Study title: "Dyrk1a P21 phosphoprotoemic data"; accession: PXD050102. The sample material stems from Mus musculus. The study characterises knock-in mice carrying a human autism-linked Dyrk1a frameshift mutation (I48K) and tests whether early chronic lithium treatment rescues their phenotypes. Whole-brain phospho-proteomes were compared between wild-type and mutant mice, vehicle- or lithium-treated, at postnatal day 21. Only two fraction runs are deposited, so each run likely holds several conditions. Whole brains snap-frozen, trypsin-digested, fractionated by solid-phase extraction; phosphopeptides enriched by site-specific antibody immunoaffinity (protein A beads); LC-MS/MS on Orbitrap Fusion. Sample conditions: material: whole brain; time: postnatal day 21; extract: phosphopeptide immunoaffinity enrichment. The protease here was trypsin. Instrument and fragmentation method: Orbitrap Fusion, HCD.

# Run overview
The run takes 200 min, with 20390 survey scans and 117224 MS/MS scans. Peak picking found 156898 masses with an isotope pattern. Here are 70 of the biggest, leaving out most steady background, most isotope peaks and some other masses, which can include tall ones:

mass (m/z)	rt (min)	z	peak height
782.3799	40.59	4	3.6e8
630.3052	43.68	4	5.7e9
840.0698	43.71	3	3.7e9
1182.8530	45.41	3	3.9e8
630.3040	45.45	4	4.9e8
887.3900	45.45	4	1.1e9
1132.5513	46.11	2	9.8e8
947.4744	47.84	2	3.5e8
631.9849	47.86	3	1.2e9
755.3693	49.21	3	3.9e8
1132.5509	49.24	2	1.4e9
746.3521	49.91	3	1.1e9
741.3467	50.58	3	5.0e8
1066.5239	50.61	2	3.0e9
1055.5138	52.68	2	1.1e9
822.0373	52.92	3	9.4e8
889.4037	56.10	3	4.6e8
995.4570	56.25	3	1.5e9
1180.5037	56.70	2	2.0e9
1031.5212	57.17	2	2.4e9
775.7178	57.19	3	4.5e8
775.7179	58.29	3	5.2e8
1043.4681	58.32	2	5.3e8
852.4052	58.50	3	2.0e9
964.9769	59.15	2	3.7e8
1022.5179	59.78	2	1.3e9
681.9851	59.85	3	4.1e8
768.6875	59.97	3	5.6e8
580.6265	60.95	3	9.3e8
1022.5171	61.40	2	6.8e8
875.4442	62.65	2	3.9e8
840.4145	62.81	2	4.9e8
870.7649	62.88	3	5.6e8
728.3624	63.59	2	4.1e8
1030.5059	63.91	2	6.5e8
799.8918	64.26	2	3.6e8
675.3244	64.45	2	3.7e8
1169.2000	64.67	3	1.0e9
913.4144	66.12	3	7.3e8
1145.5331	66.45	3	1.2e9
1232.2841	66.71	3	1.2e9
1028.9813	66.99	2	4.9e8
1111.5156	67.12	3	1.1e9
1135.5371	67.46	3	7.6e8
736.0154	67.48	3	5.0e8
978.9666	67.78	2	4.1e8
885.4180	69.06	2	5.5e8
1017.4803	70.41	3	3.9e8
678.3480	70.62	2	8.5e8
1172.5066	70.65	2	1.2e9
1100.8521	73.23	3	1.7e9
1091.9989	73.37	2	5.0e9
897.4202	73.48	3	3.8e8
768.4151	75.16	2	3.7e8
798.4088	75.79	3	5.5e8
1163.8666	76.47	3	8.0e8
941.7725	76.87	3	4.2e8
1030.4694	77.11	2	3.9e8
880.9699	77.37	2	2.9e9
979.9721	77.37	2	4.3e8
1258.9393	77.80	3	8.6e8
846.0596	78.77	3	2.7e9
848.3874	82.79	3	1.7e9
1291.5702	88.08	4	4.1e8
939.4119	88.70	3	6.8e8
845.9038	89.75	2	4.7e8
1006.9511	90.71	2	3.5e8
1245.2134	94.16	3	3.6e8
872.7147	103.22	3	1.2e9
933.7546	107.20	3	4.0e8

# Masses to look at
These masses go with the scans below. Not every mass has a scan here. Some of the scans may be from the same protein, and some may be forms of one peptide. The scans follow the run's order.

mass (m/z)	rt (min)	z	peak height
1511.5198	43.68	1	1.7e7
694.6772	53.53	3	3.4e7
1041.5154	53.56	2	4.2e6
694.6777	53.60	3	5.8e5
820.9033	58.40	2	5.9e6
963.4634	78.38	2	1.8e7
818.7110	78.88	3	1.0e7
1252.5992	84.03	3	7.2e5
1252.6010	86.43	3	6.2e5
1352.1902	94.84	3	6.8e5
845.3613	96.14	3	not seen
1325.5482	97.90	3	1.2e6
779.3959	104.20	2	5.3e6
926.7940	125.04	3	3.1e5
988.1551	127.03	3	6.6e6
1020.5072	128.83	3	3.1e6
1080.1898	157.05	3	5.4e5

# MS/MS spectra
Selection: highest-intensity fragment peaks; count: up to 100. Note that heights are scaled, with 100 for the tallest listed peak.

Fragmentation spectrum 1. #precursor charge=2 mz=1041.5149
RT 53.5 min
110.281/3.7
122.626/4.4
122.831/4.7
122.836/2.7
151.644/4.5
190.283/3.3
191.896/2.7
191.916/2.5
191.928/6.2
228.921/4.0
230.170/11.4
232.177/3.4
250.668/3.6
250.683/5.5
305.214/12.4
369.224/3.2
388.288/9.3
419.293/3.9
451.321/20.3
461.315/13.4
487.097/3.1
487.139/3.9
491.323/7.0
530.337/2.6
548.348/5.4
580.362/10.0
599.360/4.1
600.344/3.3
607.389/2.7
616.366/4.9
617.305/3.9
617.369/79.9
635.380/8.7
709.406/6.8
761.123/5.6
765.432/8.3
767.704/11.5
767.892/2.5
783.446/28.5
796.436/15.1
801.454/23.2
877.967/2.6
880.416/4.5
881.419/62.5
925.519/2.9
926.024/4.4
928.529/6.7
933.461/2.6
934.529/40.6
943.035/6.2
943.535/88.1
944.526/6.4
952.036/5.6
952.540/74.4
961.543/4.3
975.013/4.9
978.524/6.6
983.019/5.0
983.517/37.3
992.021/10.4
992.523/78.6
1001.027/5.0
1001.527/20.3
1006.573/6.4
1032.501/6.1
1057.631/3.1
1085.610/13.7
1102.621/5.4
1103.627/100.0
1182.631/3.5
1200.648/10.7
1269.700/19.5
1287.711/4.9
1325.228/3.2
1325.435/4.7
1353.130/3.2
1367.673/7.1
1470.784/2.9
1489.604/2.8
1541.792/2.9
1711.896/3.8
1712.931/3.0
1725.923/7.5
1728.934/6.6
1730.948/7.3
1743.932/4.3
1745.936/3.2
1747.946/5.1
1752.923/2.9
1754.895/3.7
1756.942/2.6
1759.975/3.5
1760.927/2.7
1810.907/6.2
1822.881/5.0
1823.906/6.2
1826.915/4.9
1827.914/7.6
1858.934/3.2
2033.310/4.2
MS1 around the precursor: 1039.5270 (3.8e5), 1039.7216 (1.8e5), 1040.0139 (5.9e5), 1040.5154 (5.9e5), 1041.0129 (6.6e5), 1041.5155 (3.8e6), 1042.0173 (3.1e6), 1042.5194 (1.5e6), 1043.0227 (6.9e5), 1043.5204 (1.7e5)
Shortlist:
* (+304.21)-RSS(+79.97)PS(+79.97)PPLSEEK(+304.21), 98%
Fragment matches: 305.214 [tag ion] | 451.321 [y1] | 461.315 [b1] | 530.337 [b2-H2O] | 548.348 [b2] | 580.362 [y2] | 617.369 [b3-H3PO4] | 709.406 [y3] | 796.436 [y4] | 881.419 [b5-H3PO4] | 992.523 [p-H3PO4^2+] | 1006.573 [y6] | 1032.501 [p-H2O^2+] | 1085.610 [y7-H2O] | 1103.627 [y7] | 1269.700 [y9-H3PO4] | 1367.673 [y9]

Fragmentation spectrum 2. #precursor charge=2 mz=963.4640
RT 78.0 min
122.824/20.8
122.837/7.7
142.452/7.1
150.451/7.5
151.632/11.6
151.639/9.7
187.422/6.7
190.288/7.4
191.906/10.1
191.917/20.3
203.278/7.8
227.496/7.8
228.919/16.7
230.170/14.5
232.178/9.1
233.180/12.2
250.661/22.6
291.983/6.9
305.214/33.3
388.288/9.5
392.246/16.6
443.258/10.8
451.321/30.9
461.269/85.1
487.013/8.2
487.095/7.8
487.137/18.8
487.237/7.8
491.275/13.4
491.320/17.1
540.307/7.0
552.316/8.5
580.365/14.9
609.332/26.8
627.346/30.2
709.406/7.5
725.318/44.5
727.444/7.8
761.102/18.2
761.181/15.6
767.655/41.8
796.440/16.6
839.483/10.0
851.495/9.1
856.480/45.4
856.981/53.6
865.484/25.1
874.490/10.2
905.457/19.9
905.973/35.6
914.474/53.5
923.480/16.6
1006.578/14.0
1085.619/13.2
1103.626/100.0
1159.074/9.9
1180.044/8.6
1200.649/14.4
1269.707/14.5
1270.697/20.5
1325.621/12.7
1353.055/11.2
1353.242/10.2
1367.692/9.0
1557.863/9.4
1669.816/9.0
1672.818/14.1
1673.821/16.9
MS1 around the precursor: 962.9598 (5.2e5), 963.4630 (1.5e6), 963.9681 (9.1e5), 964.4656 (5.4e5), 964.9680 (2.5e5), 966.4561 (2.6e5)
Relative to scan 1, the neutral mass is about 156.10 Da lighter. Recurring here: scan 1's y1, y2, y3, y4, y6, y7 and y9. Shifted by that mass: scan 1's b2 to 392.246 (b1 here).
Shortlist:
* (+304.21)-SS(+79.97)PS(+79.97)PPLSEEK(+304.21), 99%
Fragment matches: 305.214 [tag ion] | 392.246 [b1] | 451.321 [y1] | 461.269 [b2-H3PO4] | 552.316 [y7^2+] | 580.365 [y2] | 709.406 [y3] | 725.318 [b4-H3PO4] | 796.440 [y4] | 914.474 [p-H3PO4^2+] | 1006.578 [y6] | 1085.619 [y7-H2O] | 1103.626 [y7] | 1269.707 [y9-H3PO4] | 1367.692 [y9]

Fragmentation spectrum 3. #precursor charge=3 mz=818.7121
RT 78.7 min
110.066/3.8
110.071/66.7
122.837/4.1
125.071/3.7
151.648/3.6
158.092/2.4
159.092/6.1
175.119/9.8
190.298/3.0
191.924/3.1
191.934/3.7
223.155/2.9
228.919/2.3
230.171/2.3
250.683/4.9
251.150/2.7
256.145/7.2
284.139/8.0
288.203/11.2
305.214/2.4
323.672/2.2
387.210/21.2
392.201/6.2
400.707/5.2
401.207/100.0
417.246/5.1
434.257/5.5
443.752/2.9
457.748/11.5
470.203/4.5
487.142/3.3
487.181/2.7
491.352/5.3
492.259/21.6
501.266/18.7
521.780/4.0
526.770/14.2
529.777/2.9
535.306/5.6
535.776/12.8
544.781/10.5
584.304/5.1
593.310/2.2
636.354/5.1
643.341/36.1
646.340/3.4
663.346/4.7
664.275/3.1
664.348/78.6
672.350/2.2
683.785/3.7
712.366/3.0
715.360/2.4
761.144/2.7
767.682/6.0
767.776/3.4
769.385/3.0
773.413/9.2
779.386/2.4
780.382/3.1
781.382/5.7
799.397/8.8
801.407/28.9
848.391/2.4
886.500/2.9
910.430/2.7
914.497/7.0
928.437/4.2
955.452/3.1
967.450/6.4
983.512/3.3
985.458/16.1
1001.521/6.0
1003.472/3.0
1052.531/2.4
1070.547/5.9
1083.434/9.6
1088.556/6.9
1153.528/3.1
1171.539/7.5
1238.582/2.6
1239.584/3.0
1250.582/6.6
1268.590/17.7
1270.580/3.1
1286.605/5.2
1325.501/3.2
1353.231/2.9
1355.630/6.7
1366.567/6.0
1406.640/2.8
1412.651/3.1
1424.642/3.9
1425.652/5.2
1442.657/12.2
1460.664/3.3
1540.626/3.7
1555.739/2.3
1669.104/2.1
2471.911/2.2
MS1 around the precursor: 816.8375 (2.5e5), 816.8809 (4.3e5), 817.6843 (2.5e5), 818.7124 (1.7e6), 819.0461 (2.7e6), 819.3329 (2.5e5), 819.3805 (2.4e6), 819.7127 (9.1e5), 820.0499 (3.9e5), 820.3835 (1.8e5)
Shortlist:
* (+304.21)-ETEHISSPWGESS(+79.97)PEELR, 95%
* (+304.21)-ETEHISSPWGES(+79.97)SPEELR, 5%
The fragments leave the site open.
Fragment matches for the first candidate: 110.071 [imm. H] | 158.092 [y1-NH3] | 159.092 [imm. W] | 175.119 [y1] | 223.155 [int HI-CO] | 251.150 [int HI] | 256.145 [int PW-CO] | 284.139 [int PW] | 288.203 [y2] | 305.214 [tag ion] | 392.201 [b4-H2O^2+] | 401.207 [b4^2+] | 417.246 [y3] | 434.257 [b1] | 457.748 [b5^2+] | 470.203 [int PWGE] | 492.259 [b6-H2O^2+] | 501.266 [b6^2+] | 535.306 [b2] | 535.776 [b7-H2O^2+] | 544.781 [b7^2+] | 584.304 [b8-H2O^2+] | 593.310 [b8^2+] | 636.354 [a3] | 643.341 [y5] | 646.340 [b3-H2O] | 664.348 [b3] | 683.785 [y11^2+] | 712.366 [y6-H3PO4] | 773.413 [a4] | 779.386 [b11^2+] | 799.397 [y7-H3PO4] | 801.407 [b4] | 886.500 [a5] | 914.497 [b5] | 928.437 [y8-H3PO4] | 983.512 [b6-H2O] | 985.458 [y9-H3PO4] | 1001.521 [b6] | 1070.547 [b7-H2O] | 1083.434 [y9] | 1088.556 [b7] | 1171.539 [y10-H3PO4] | 1268.590 [y11-H3PO4] | 1355.630 [y12-H3PO4] | 1366.567 [y11] | 1442.657 [y13-H3PO4] | 1540.626 [y13] | 1555.739 [y14-H3PO4]

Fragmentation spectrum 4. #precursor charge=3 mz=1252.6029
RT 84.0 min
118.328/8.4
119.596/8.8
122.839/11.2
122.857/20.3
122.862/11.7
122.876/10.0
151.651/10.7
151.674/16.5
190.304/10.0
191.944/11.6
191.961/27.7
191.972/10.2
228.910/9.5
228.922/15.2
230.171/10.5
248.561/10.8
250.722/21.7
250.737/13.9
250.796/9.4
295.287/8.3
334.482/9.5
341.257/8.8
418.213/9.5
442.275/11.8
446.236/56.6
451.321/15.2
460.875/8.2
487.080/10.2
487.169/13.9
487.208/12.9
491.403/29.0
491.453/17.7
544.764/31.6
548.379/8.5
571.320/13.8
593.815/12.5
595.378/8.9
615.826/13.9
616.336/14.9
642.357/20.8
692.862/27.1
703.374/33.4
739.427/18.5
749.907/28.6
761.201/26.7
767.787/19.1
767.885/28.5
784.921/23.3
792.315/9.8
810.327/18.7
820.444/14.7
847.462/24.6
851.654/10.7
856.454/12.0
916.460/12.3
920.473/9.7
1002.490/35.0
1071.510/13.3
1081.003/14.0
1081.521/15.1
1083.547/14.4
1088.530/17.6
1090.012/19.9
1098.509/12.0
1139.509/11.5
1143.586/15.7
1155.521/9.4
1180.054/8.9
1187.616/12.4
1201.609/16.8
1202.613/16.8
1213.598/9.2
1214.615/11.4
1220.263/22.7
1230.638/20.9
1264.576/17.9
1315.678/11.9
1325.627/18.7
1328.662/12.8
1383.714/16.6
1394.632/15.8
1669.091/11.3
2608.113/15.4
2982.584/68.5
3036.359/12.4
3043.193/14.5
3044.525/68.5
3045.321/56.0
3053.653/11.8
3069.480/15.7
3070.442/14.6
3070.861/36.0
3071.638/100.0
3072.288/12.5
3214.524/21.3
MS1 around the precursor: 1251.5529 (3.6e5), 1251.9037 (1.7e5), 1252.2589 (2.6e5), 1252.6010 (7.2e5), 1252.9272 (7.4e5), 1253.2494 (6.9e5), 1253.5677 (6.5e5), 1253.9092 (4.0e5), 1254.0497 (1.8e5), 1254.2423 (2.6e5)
Shortlist:
* (+304.21)-REQEPGAGTPGIAAAEQQS(+79.97)VEFDSPDSGLPSSR with an M+1 precursor, 40%
* (+304.21)-REQEPGAGTPGIAAAEQQ(+0.98)S(+79.97)VEFDSPDSGLPSSR, 25%
* (+304.21)-REQEPGAGTPGIAAAEQ(+0.98)QS(+79.97)VEFDSPDSGLPSSR, 25%
A deamidated peptide is hard to tell from a heavier isotope of the unmodified one.
Fragment matches for the first candidate: 446.236 [y4] | 615.826 [b9^2+] | 616.336 [y6] | 692.862 [b11^2+] | 703.374 [y7] | 784.921 [b13^2+] | 820.444 [b14^2+] | 847.462 [b4] | 920.473 [b16^2+] | 1002.490 [y10] | 1213.598 [b9-NH3] | 1230.638 [b9] | 1264.576 [y12]

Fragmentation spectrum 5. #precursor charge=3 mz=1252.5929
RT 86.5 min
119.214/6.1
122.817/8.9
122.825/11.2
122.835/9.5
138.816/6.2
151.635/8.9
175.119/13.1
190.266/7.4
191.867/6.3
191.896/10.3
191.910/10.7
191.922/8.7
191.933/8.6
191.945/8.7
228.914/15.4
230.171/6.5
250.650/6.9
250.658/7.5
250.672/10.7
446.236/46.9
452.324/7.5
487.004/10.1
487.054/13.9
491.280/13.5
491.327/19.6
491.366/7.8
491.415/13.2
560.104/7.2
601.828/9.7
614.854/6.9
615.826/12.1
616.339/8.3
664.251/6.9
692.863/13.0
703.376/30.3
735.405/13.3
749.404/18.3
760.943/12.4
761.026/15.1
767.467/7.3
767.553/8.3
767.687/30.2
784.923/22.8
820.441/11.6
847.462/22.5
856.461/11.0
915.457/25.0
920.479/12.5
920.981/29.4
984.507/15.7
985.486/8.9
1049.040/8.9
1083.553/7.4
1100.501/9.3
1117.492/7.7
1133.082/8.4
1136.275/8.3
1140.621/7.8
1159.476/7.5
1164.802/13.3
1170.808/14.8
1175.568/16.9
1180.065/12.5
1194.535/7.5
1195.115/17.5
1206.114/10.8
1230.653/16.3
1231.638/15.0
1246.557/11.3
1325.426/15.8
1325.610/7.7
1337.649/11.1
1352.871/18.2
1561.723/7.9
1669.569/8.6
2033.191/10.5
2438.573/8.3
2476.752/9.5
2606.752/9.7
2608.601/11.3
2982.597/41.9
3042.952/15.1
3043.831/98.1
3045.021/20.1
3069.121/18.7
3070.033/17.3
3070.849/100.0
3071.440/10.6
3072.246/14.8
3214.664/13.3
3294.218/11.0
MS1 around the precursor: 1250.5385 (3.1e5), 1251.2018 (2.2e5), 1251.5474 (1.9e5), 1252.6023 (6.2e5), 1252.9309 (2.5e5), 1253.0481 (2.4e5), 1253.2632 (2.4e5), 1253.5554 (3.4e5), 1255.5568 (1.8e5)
Shortlist:
* (+304.21)-REQEPGAGTPGIAAAEQQSVEFDS(+79.97)PDSGLPSSR with an M+1 precursor, 75%
* (+304.21)-REQEPGAGTPGIAAAEQQ(+0.98)SVEFDS(+79.97)PDSGLPSSR, 10%
A deamidated peptide is hard to tell from a heavier isotope of the unmodified one.
Fragment matches for the first candidate: 175.119 [y1] | 446.236 [y4] | 615.826 [b9^2+] | 616.339 [y6] | 692.863 [b11^2+] | 703.376 [y7] | 749.404 [b12^2+] | 784.923 [b13^2+] | 820.441 [b14^2+] | 847.462 [b4] | 915.457 [y9] | 920.479 [b16^2+] | 920.981 [b16^2+ iso1] | 984.507 [b17^2+] | 1083.553 [b19-NH3^2+] | 1133.082 [b20-NH3^2+] | 1206.114 [b21^2+] | 1230.653 [b9] | 1561.723 [y15-H3PO4]

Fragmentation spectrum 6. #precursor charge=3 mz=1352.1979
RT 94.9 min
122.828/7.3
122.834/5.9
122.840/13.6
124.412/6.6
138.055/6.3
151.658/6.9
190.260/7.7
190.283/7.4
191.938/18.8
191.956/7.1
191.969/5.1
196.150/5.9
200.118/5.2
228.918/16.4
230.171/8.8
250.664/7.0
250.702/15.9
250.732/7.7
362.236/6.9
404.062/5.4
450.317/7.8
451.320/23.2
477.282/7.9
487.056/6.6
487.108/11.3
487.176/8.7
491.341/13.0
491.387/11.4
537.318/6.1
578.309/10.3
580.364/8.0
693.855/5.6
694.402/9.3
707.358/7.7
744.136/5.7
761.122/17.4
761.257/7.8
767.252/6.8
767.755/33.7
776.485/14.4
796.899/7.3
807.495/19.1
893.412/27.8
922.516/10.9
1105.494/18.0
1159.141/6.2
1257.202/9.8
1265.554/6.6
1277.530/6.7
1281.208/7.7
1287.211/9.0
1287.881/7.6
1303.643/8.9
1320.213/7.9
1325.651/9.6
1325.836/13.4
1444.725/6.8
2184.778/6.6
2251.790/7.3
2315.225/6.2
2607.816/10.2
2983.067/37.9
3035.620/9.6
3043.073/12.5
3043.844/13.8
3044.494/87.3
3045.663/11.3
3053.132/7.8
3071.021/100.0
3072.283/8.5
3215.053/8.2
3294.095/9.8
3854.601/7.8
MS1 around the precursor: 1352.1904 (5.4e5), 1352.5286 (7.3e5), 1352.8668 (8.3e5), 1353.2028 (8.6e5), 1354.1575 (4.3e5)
Shortlist:
* (+304.21)-GSEEGEPDAS(+79.97)GGDDGGDC(+57.02)S(+79.97)DHDFEM(+15.99)VDLNEK(+304.21), 90%
Fragment matches: 362.236 [b1] | 451.320 [y1] | 578.309 [b3] | 580.364 [y2] | 694.402 [y3] | 707.358 [b4] | 807.495 [y4] | 893.412 [b6] | 922.516 [y5] | 1105.494 [b8] | 1444.725 [y9]

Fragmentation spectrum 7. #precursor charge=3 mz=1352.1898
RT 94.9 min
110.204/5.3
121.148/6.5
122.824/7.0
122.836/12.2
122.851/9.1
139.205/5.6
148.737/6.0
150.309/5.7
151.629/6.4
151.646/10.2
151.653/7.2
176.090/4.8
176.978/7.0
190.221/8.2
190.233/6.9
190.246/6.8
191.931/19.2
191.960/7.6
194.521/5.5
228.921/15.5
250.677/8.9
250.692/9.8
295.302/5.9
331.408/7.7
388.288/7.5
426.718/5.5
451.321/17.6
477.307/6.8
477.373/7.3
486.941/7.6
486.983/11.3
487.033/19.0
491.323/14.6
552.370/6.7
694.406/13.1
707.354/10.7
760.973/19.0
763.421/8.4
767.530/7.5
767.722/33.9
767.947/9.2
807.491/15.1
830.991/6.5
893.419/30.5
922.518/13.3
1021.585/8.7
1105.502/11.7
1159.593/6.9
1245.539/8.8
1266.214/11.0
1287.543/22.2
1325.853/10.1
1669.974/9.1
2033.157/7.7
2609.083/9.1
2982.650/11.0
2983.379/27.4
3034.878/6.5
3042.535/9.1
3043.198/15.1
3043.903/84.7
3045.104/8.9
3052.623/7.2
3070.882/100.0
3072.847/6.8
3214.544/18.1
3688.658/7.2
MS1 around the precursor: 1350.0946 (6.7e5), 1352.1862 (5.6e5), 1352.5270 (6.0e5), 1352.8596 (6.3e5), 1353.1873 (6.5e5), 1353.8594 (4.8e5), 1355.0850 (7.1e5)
Same precursor as scan 6 and at about the same time. Shared peaks include that scan's b4, b6, b8, y1, y3, y4 and y5.
Shortlist:
* (+304.21)-GSEEGEPDAS(+79.97)GGDDGGDC(+57.02)S(+79.97)DHDFEM(+15.99)VDLNEK(+304.21), 90%
Fragment matches: 451.321 [y1] | 694.406 [y3] | 707.354 [b4] | 807.491 [y4] | 893.419 [b6] | 922.518 [y5] | 1021.585 [y6] | 1105.502 [b8]

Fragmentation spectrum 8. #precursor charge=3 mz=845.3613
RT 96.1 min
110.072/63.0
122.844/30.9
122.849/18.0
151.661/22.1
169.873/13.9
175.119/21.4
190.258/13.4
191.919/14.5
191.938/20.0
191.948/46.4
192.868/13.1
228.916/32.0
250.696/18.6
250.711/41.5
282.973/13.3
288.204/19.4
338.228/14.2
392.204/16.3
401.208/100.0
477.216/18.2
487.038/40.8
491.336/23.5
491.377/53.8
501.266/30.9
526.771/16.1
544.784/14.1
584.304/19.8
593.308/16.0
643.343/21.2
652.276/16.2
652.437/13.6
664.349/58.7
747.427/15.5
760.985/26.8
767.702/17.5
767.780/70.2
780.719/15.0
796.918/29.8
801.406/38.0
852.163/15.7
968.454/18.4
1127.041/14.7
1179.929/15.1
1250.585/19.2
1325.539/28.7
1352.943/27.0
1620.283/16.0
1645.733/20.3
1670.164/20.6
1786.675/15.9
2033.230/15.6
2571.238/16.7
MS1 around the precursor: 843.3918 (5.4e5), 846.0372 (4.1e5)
Against scan 3, the neutral mass is about 79.95 Da heavier. Recurring here: scan 3's b4, b4^2+, b6^2+, b7^2+, b8^2+, y1, y2 and y5.
Shortlist:
* (+304.21)-ETEHISSPWGES(+79.97)S(+79.97)PEELR, 70%
* (+304.21)-ETEHISS(+79.97)PWGESS(+79.97)PEELR, 15%
The fragments leave the site open.
Fragment matches for the first candidate: 110.072 [imm. H] | 175.119 [y1] | 288.204 [y2] | 392.204 [b4-H2O^2+] | 401.208 [b4^2+] | 501.266 [b6^2+] | 544.784 [b7^2+] | 584.304 [b8-H2O^2+] | 593.308 [b8^2+] | 643.343 [y5] | 664.349 [b3] | 801.406 [b4]

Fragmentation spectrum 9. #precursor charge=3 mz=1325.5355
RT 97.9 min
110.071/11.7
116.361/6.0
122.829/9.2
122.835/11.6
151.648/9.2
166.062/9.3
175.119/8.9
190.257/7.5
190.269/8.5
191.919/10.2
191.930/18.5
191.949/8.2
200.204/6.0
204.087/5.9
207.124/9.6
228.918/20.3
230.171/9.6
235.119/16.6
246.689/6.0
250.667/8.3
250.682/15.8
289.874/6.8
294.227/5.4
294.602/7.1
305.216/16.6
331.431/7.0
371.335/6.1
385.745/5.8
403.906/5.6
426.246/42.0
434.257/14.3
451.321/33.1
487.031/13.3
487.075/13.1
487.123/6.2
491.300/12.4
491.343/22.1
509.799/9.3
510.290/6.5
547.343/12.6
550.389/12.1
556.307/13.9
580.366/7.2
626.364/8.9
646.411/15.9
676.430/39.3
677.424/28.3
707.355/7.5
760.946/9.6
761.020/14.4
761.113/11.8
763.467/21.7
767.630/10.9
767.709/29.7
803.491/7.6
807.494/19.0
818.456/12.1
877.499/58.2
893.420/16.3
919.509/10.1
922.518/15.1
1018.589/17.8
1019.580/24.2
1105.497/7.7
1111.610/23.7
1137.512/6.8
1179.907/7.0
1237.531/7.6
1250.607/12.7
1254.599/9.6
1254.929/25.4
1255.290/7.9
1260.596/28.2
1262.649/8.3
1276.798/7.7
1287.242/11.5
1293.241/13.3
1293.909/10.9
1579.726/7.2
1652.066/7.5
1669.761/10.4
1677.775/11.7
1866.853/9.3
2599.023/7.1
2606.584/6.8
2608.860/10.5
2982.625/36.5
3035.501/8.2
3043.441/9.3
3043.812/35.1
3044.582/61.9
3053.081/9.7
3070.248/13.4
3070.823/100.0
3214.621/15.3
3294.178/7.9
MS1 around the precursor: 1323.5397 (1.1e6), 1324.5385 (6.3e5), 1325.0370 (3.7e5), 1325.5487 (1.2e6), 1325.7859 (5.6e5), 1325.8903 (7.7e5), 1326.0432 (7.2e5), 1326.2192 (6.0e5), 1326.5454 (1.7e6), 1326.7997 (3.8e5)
Shortlist:
* (+304.21)-GSEEGEPDAS(+79.97)GGDDGGDC(+57.02)SDHDFEM(+15.99)VDLNEK(+304.21), 45%
* (+304.21)-GSEEGEPDASGGDDGGDC(+57.02)S(+79.97)DHDFEM(+15.99)VDLNEK(+304.21), 15%
The fragments leave the site open.
Fragment matches for the first candidate: 110.071 [imm. H] | 305.216 [tag ion] | 451.321 [y1] | 580.366 [y2] | 707.355 [b4] | 807.494 [y4] | 893.420 [b6] | 922.518 [y5] | 1105.497 [b8] | 3053.081 [b26]

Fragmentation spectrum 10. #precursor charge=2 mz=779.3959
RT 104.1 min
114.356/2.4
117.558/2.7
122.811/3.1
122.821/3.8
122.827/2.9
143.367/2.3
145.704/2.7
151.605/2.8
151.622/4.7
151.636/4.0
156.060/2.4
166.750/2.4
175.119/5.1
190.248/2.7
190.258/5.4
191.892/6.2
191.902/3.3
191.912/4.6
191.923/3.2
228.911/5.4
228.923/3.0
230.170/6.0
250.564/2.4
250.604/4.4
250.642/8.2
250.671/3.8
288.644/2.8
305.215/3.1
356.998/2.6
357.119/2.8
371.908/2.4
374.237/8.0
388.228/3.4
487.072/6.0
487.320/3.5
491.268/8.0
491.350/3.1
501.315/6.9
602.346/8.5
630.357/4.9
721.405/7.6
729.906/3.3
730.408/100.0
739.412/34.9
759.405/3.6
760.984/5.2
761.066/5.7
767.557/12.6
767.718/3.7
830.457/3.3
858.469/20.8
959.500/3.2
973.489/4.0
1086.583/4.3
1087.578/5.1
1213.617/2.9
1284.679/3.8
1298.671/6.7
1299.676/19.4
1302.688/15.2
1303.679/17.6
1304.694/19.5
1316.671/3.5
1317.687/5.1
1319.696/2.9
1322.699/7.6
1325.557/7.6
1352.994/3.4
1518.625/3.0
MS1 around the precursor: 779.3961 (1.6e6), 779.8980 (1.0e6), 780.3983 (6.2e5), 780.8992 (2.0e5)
Shortlist:
* (+304.21)-S(+79.97)IDVEELGVGR, 99%
Fragment matches: 175.119 [y1] | 305.215 [tag ion] | 388.228 [y4] | 487.320 [b2-H3PO4] | 501.315 [y5] | 602.346 [b3-H3PO4] | 630.357 [y6] | 730.408 [p-H3PO4^2+] | 759.405 [y7] | 830.457 [b5-H3PO4] | 858.469 [y8] | 959.500 [b6-H3PO4] | 973.489 [y9] | 1086.583 [y10] | 1087.578 [y10 iso1]

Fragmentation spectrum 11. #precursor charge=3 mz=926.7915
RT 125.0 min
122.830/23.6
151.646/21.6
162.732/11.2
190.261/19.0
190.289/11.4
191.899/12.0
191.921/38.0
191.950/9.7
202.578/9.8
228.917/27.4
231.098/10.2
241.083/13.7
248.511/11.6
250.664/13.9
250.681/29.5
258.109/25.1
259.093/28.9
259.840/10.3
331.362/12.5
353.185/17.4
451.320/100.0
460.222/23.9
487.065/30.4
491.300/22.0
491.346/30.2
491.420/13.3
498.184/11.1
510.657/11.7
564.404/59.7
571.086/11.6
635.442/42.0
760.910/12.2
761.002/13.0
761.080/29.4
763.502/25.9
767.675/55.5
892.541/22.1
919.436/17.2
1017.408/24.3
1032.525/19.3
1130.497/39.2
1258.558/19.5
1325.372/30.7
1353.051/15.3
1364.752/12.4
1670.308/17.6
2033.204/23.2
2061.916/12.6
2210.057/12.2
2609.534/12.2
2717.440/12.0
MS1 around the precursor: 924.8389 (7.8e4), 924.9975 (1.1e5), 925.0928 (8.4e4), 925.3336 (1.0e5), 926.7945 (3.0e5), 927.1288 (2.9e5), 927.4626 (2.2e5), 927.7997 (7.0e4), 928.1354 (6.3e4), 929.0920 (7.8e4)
Shortlist:
* (+304.21)-VSS(+79.97)EDDLQEEEQLEQAIK(+304.21), 50%
* (+304.21)-VS(+79.97)SEDDLQEEEQLEQAIK(+304.21), 40%
The fragments leave the site open.
Fragment matches for the first candidate: 451.320 [y1] | 564.404 [y2] | 635.442 [y3] | 760.910 [y10^2+] | 763.502 [y4] | 892.541 [y5] | 919.436 [b6-H3PO4] | 1017.408 [b6] | 1032.525 [b7-H3PO4] | 1130.497 [b7] | 1258.558 [b8]

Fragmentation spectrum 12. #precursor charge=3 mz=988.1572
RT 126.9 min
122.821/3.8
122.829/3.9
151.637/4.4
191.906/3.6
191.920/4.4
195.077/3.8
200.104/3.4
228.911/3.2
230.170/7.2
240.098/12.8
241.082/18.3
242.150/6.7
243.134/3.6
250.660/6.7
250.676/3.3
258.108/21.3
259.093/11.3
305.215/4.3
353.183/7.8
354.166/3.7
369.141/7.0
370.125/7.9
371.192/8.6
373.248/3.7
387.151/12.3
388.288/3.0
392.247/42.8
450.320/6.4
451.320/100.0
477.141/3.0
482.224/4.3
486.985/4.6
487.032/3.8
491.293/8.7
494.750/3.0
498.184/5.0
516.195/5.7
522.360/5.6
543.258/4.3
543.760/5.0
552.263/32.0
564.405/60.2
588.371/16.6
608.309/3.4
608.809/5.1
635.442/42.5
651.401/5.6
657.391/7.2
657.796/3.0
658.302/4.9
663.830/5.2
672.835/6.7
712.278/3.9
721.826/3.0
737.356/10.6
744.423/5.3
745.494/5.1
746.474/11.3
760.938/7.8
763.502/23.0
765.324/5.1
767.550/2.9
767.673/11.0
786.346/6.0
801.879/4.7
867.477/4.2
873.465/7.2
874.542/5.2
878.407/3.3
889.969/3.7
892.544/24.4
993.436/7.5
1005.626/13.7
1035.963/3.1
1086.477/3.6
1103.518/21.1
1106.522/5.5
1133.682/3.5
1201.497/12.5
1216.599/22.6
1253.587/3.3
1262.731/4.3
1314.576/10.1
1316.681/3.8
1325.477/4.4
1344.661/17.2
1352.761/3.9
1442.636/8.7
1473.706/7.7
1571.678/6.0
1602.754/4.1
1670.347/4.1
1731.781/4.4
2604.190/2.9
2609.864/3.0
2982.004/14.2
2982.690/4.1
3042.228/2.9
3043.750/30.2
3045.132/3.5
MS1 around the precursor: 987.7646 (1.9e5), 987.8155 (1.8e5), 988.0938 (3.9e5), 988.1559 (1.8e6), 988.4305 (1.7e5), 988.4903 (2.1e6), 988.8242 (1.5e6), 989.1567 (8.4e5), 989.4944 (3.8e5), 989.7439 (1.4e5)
Shortlist:
* (+304.21)-SPVS(+79.97)SEDDLQEEEQLEQAIK(+304.21), 60%
* (+304.21)-SPVSS(+79.97)EDDLQEEEQLEQAIK(+304.21), 40%
The fragments leave the site open.
Fragment matches for the first candidate: 200.104 [int QA] | 240.098 [int QE-H2O] | 241.082 [int EE-H2O] | 242.150 [int LQ] | 243.134 [int LE] | 258.108 [int QE] | 259.093 [int EE] | 305.215 [tag ion] | 353.183 [int LQE-H2O] | 369.141 [int QEE-H2O] | 371.192 [int LQE] | 387.151 [int QEE] | 392.247 [b1] | 451.320 [y1] | 516.195 [int QEEE] | 564.405 [y2] | 588.371 [b3] | 635.442 [y3] | 657.391 [b4-H3PO4] | 737.356 [b4-H2O] | 744.423 [b5-H3PO4] | 745.494 [y4-H2O] | 746.474 [y4-NH3] | 763.502 [y4] | 873.465 [b6-H3PO4] | 874.542 [y5-H2O] | 892.544 [y5] | 1005.626 [y6] | 1086.477 [b7] | 1103.518 [b8-H3PO4] | 1133.682 [y7] | 1201.497 [b8] | 1216.599 [b9-H3PO4] | 1262.731 [y8] | 1314.576 [b9] | 1344.661 [b10-H3PO4] | 1442.636 [b10] | 1473.706 [b11-H3PO4] | 1571.678 [b11] | 1602.754 [b12-H3PO4] | 1731.781 [b13-H3PO4]

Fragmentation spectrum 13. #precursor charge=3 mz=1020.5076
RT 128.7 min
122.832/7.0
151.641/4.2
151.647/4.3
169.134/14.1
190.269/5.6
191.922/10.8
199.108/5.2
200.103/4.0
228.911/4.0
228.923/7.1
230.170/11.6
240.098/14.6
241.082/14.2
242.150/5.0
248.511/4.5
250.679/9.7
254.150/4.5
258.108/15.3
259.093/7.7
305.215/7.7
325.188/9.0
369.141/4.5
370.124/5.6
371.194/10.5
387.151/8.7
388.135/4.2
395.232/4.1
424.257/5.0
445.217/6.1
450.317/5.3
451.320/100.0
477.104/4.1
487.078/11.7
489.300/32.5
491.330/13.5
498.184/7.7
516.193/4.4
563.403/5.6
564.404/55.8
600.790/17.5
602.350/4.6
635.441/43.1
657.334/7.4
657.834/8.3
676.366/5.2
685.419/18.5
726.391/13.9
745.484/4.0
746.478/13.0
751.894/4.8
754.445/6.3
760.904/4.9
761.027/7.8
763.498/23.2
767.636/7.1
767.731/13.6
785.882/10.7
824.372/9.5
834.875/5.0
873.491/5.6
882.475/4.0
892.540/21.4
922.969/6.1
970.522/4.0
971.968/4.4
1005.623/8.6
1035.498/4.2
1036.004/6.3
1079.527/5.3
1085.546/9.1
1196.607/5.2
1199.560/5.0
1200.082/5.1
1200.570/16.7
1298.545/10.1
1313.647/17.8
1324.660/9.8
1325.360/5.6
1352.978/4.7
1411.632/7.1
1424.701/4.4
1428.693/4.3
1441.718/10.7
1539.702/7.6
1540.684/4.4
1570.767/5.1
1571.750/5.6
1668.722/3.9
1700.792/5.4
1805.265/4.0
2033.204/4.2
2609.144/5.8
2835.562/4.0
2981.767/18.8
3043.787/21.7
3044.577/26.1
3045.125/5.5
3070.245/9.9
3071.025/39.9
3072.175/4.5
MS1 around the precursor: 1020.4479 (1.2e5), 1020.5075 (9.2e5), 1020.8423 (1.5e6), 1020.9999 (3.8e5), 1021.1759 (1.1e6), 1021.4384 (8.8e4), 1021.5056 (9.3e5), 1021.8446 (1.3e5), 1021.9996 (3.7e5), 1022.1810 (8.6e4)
Shortlist:
* (+304.21)-PSPVS(+79.97)SEDDLQEEEQLEQAIK(+304.21), 60%
* (+304.21)-PSPVSS(+79.97)EDDLQEEEQLEQAIK(+304.21), 40%
The fragments leave the site open.
Fragment matches for the first candidate: 200.103 [int QA] | 240.098 [int QE-H2O] | 241.082 [int EE-H2O] | 242.150 [int LQ] | 258.108 [int QE] | 259.093 [int EE] | 305.215 [tag ion] | 369.141 [int QEE-H2O] | 370.124 [int EEE-H2O] | 371.194 [int LQE] | 387.151 [int QEE] | 388.135 [int EEE] | 451.320 [y1] | 489.300 [b2] | 516.193 [int QEEE] | 564.404 [y2] | 635.441 [y3] | 685.419 [b4] | 745.484 [y4-H2O] | 746.478 [y4-NH3] | 751.894 [y10-H2O^2+] | 754.445 [b5-H3PO4] | 760.904 [y10^2+] | 763.498 [y4] | 892.540 [y5] | 970.522 [b7-H3PO4] | 1005.623 [y6] | 1085.546 [b8-H3PO4] | 1200.570 [b9-H3PO4] | 1298.545 [b9] | 1313.647 [b10-H3PO4] | 1411.632 [b10] | 1441.718 [b11-H3PO4] | 1539.702 [b11] | 1570.767 [b12-H3PO4] | 1668.722 [b12] | 2609.144 [b20]

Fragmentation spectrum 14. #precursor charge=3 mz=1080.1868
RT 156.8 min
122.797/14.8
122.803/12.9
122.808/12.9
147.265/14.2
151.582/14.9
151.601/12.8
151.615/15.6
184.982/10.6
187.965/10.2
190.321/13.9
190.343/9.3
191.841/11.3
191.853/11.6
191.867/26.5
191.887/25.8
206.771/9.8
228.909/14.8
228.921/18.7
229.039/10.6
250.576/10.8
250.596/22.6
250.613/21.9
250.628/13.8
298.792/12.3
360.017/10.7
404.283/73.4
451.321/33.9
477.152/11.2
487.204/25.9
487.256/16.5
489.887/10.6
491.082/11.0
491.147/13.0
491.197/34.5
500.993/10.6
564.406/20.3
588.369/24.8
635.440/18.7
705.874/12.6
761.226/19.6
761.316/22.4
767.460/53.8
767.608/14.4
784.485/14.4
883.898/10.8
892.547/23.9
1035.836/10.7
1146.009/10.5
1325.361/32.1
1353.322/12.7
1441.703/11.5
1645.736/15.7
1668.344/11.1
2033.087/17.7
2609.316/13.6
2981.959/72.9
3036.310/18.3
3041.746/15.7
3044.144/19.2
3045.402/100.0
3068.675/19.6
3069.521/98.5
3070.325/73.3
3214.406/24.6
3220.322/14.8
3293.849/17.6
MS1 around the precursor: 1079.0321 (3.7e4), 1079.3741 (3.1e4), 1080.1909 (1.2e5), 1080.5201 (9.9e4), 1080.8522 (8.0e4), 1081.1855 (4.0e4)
Shortlist:
* (+304.21)-VPSPVS(+79.97)S(+79.97)EDDLQEEEQLEQAIK(+304.21), 90%
Fragment matches: 404.283 [b1] | 451.321 [y1] | 564.406 [y2] | 588.369 [b3] | 635.440 [y3] | 784.485 [b5] | 892.547 [y5]

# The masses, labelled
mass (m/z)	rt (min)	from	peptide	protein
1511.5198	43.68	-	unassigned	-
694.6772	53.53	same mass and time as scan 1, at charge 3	(+304.21)-RSS(+79.97)PS(+79.97)PPLSEEK(+304.21)	Snx11
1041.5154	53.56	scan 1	(+304.21)-RSS(+79.97)PS(+79.97)PPLSEEK(+304.21)	Snx11
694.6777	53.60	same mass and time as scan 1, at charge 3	(+304.21)-RSS(+79.97)PS(+79.97)PPLSEEK(+304.21)	Snx11
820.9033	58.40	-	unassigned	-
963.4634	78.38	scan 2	(+304.21)-SS(+79.97)PS(+79.97)PPLSEEK(+304.21)	Snx11
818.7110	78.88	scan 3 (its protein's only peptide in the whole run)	(+304.21)-ETEHISSPWGESS(+79.97)PEELR (site uncertain)	Wdr59 (rests on one peptide)
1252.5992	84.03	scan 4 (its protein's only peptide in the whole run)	(+304.21)-REQEPGAGTPGIAAAEQQS(+79.97)VEFDSPDSGLPSSR with an M+1 precursor (uncertain)	Sgsm2 (rests on one peptide)
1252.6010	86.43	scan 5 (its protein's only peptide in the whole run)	(+304.21)-REQEPGAGTPGIAAAEQQSVEFDS(+79.97)PDSGLPSSR with an M+1 precursor (uncertain)	Sgsm2 (rests on one peptide)
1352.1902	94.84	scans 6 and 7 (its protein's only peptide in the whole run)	(+304.21)-GSEEGEPDAS(+79.97)GGDDGGDC(+57.02)S(+79.97)DHDFEM(+15.99)VDLNEK(+304.21)	Abr (rests on one peptide)
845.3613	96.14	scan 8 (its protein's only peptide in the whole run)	(+304.21)-ETEHISSPWGES(+79.97)S(+79.97)PEELR (site uncertain)	Wdr59 (rests on one peptide)
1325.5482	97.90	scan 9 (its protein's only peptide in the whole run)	(+304.21)-GSEEGEPDAS(+79.97)GGDDGGDC(+57.02)SDHDFEM(+15.99)VDLNEK(+304.21) (only a guess)	Abr, if the peptide is right (rests on one peptide)
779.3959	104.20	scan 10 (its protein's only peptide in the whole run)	(+304.21)-S(+79.97)IDVEELGVGR	Sgsm2 (rests on one peptide)
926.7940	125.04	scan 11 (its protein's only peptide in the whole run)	(+304.21)-VSS(+79.97)EDDLQEEEQLEQAIK(+304.21) (site uncertain)	Scg2 (rests on one peptide)
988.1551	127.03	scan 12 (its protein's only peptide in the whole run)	(+304.21)-SPVS(+79.97)SEDDLQEEEQLEQAIK(+304.21) (site uncertain)	Scg2 (rests on one peptide)
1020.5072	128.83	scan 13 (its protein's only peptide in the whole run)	(+304.21)-PSPVS(+79.97)SEDDLQEEEQLEQAIK(+304.21) (site uncertain)	Scg2 (rests on one peptide)
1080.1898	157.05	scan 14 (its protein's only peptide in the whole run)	(+304.21)-VPSPVS(+79.97)S(+79.97)EDDLQEEEQLEQAIK(+304.21)	Scg2 (rests on one peptide)

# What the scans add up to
- Scans 1 and 2: 2 peptides of Sorting nexin-11 (Snx11, Q91WL6). These scans cover residues 190-201 of its 271 residues.
- Scans 4, 5 and 10: 2 peptides of Small G protein signaling modulator 2 (Sgsm2, Q80U12). These scans cover residues 402-412 and 678-710 of its 1005 residues.
- Scans 11, 12, 13 and 14: 4 peptides of Secretogranin-2 (Scg2, Q03517). These scans cover residues 527-548 of its 617 residues.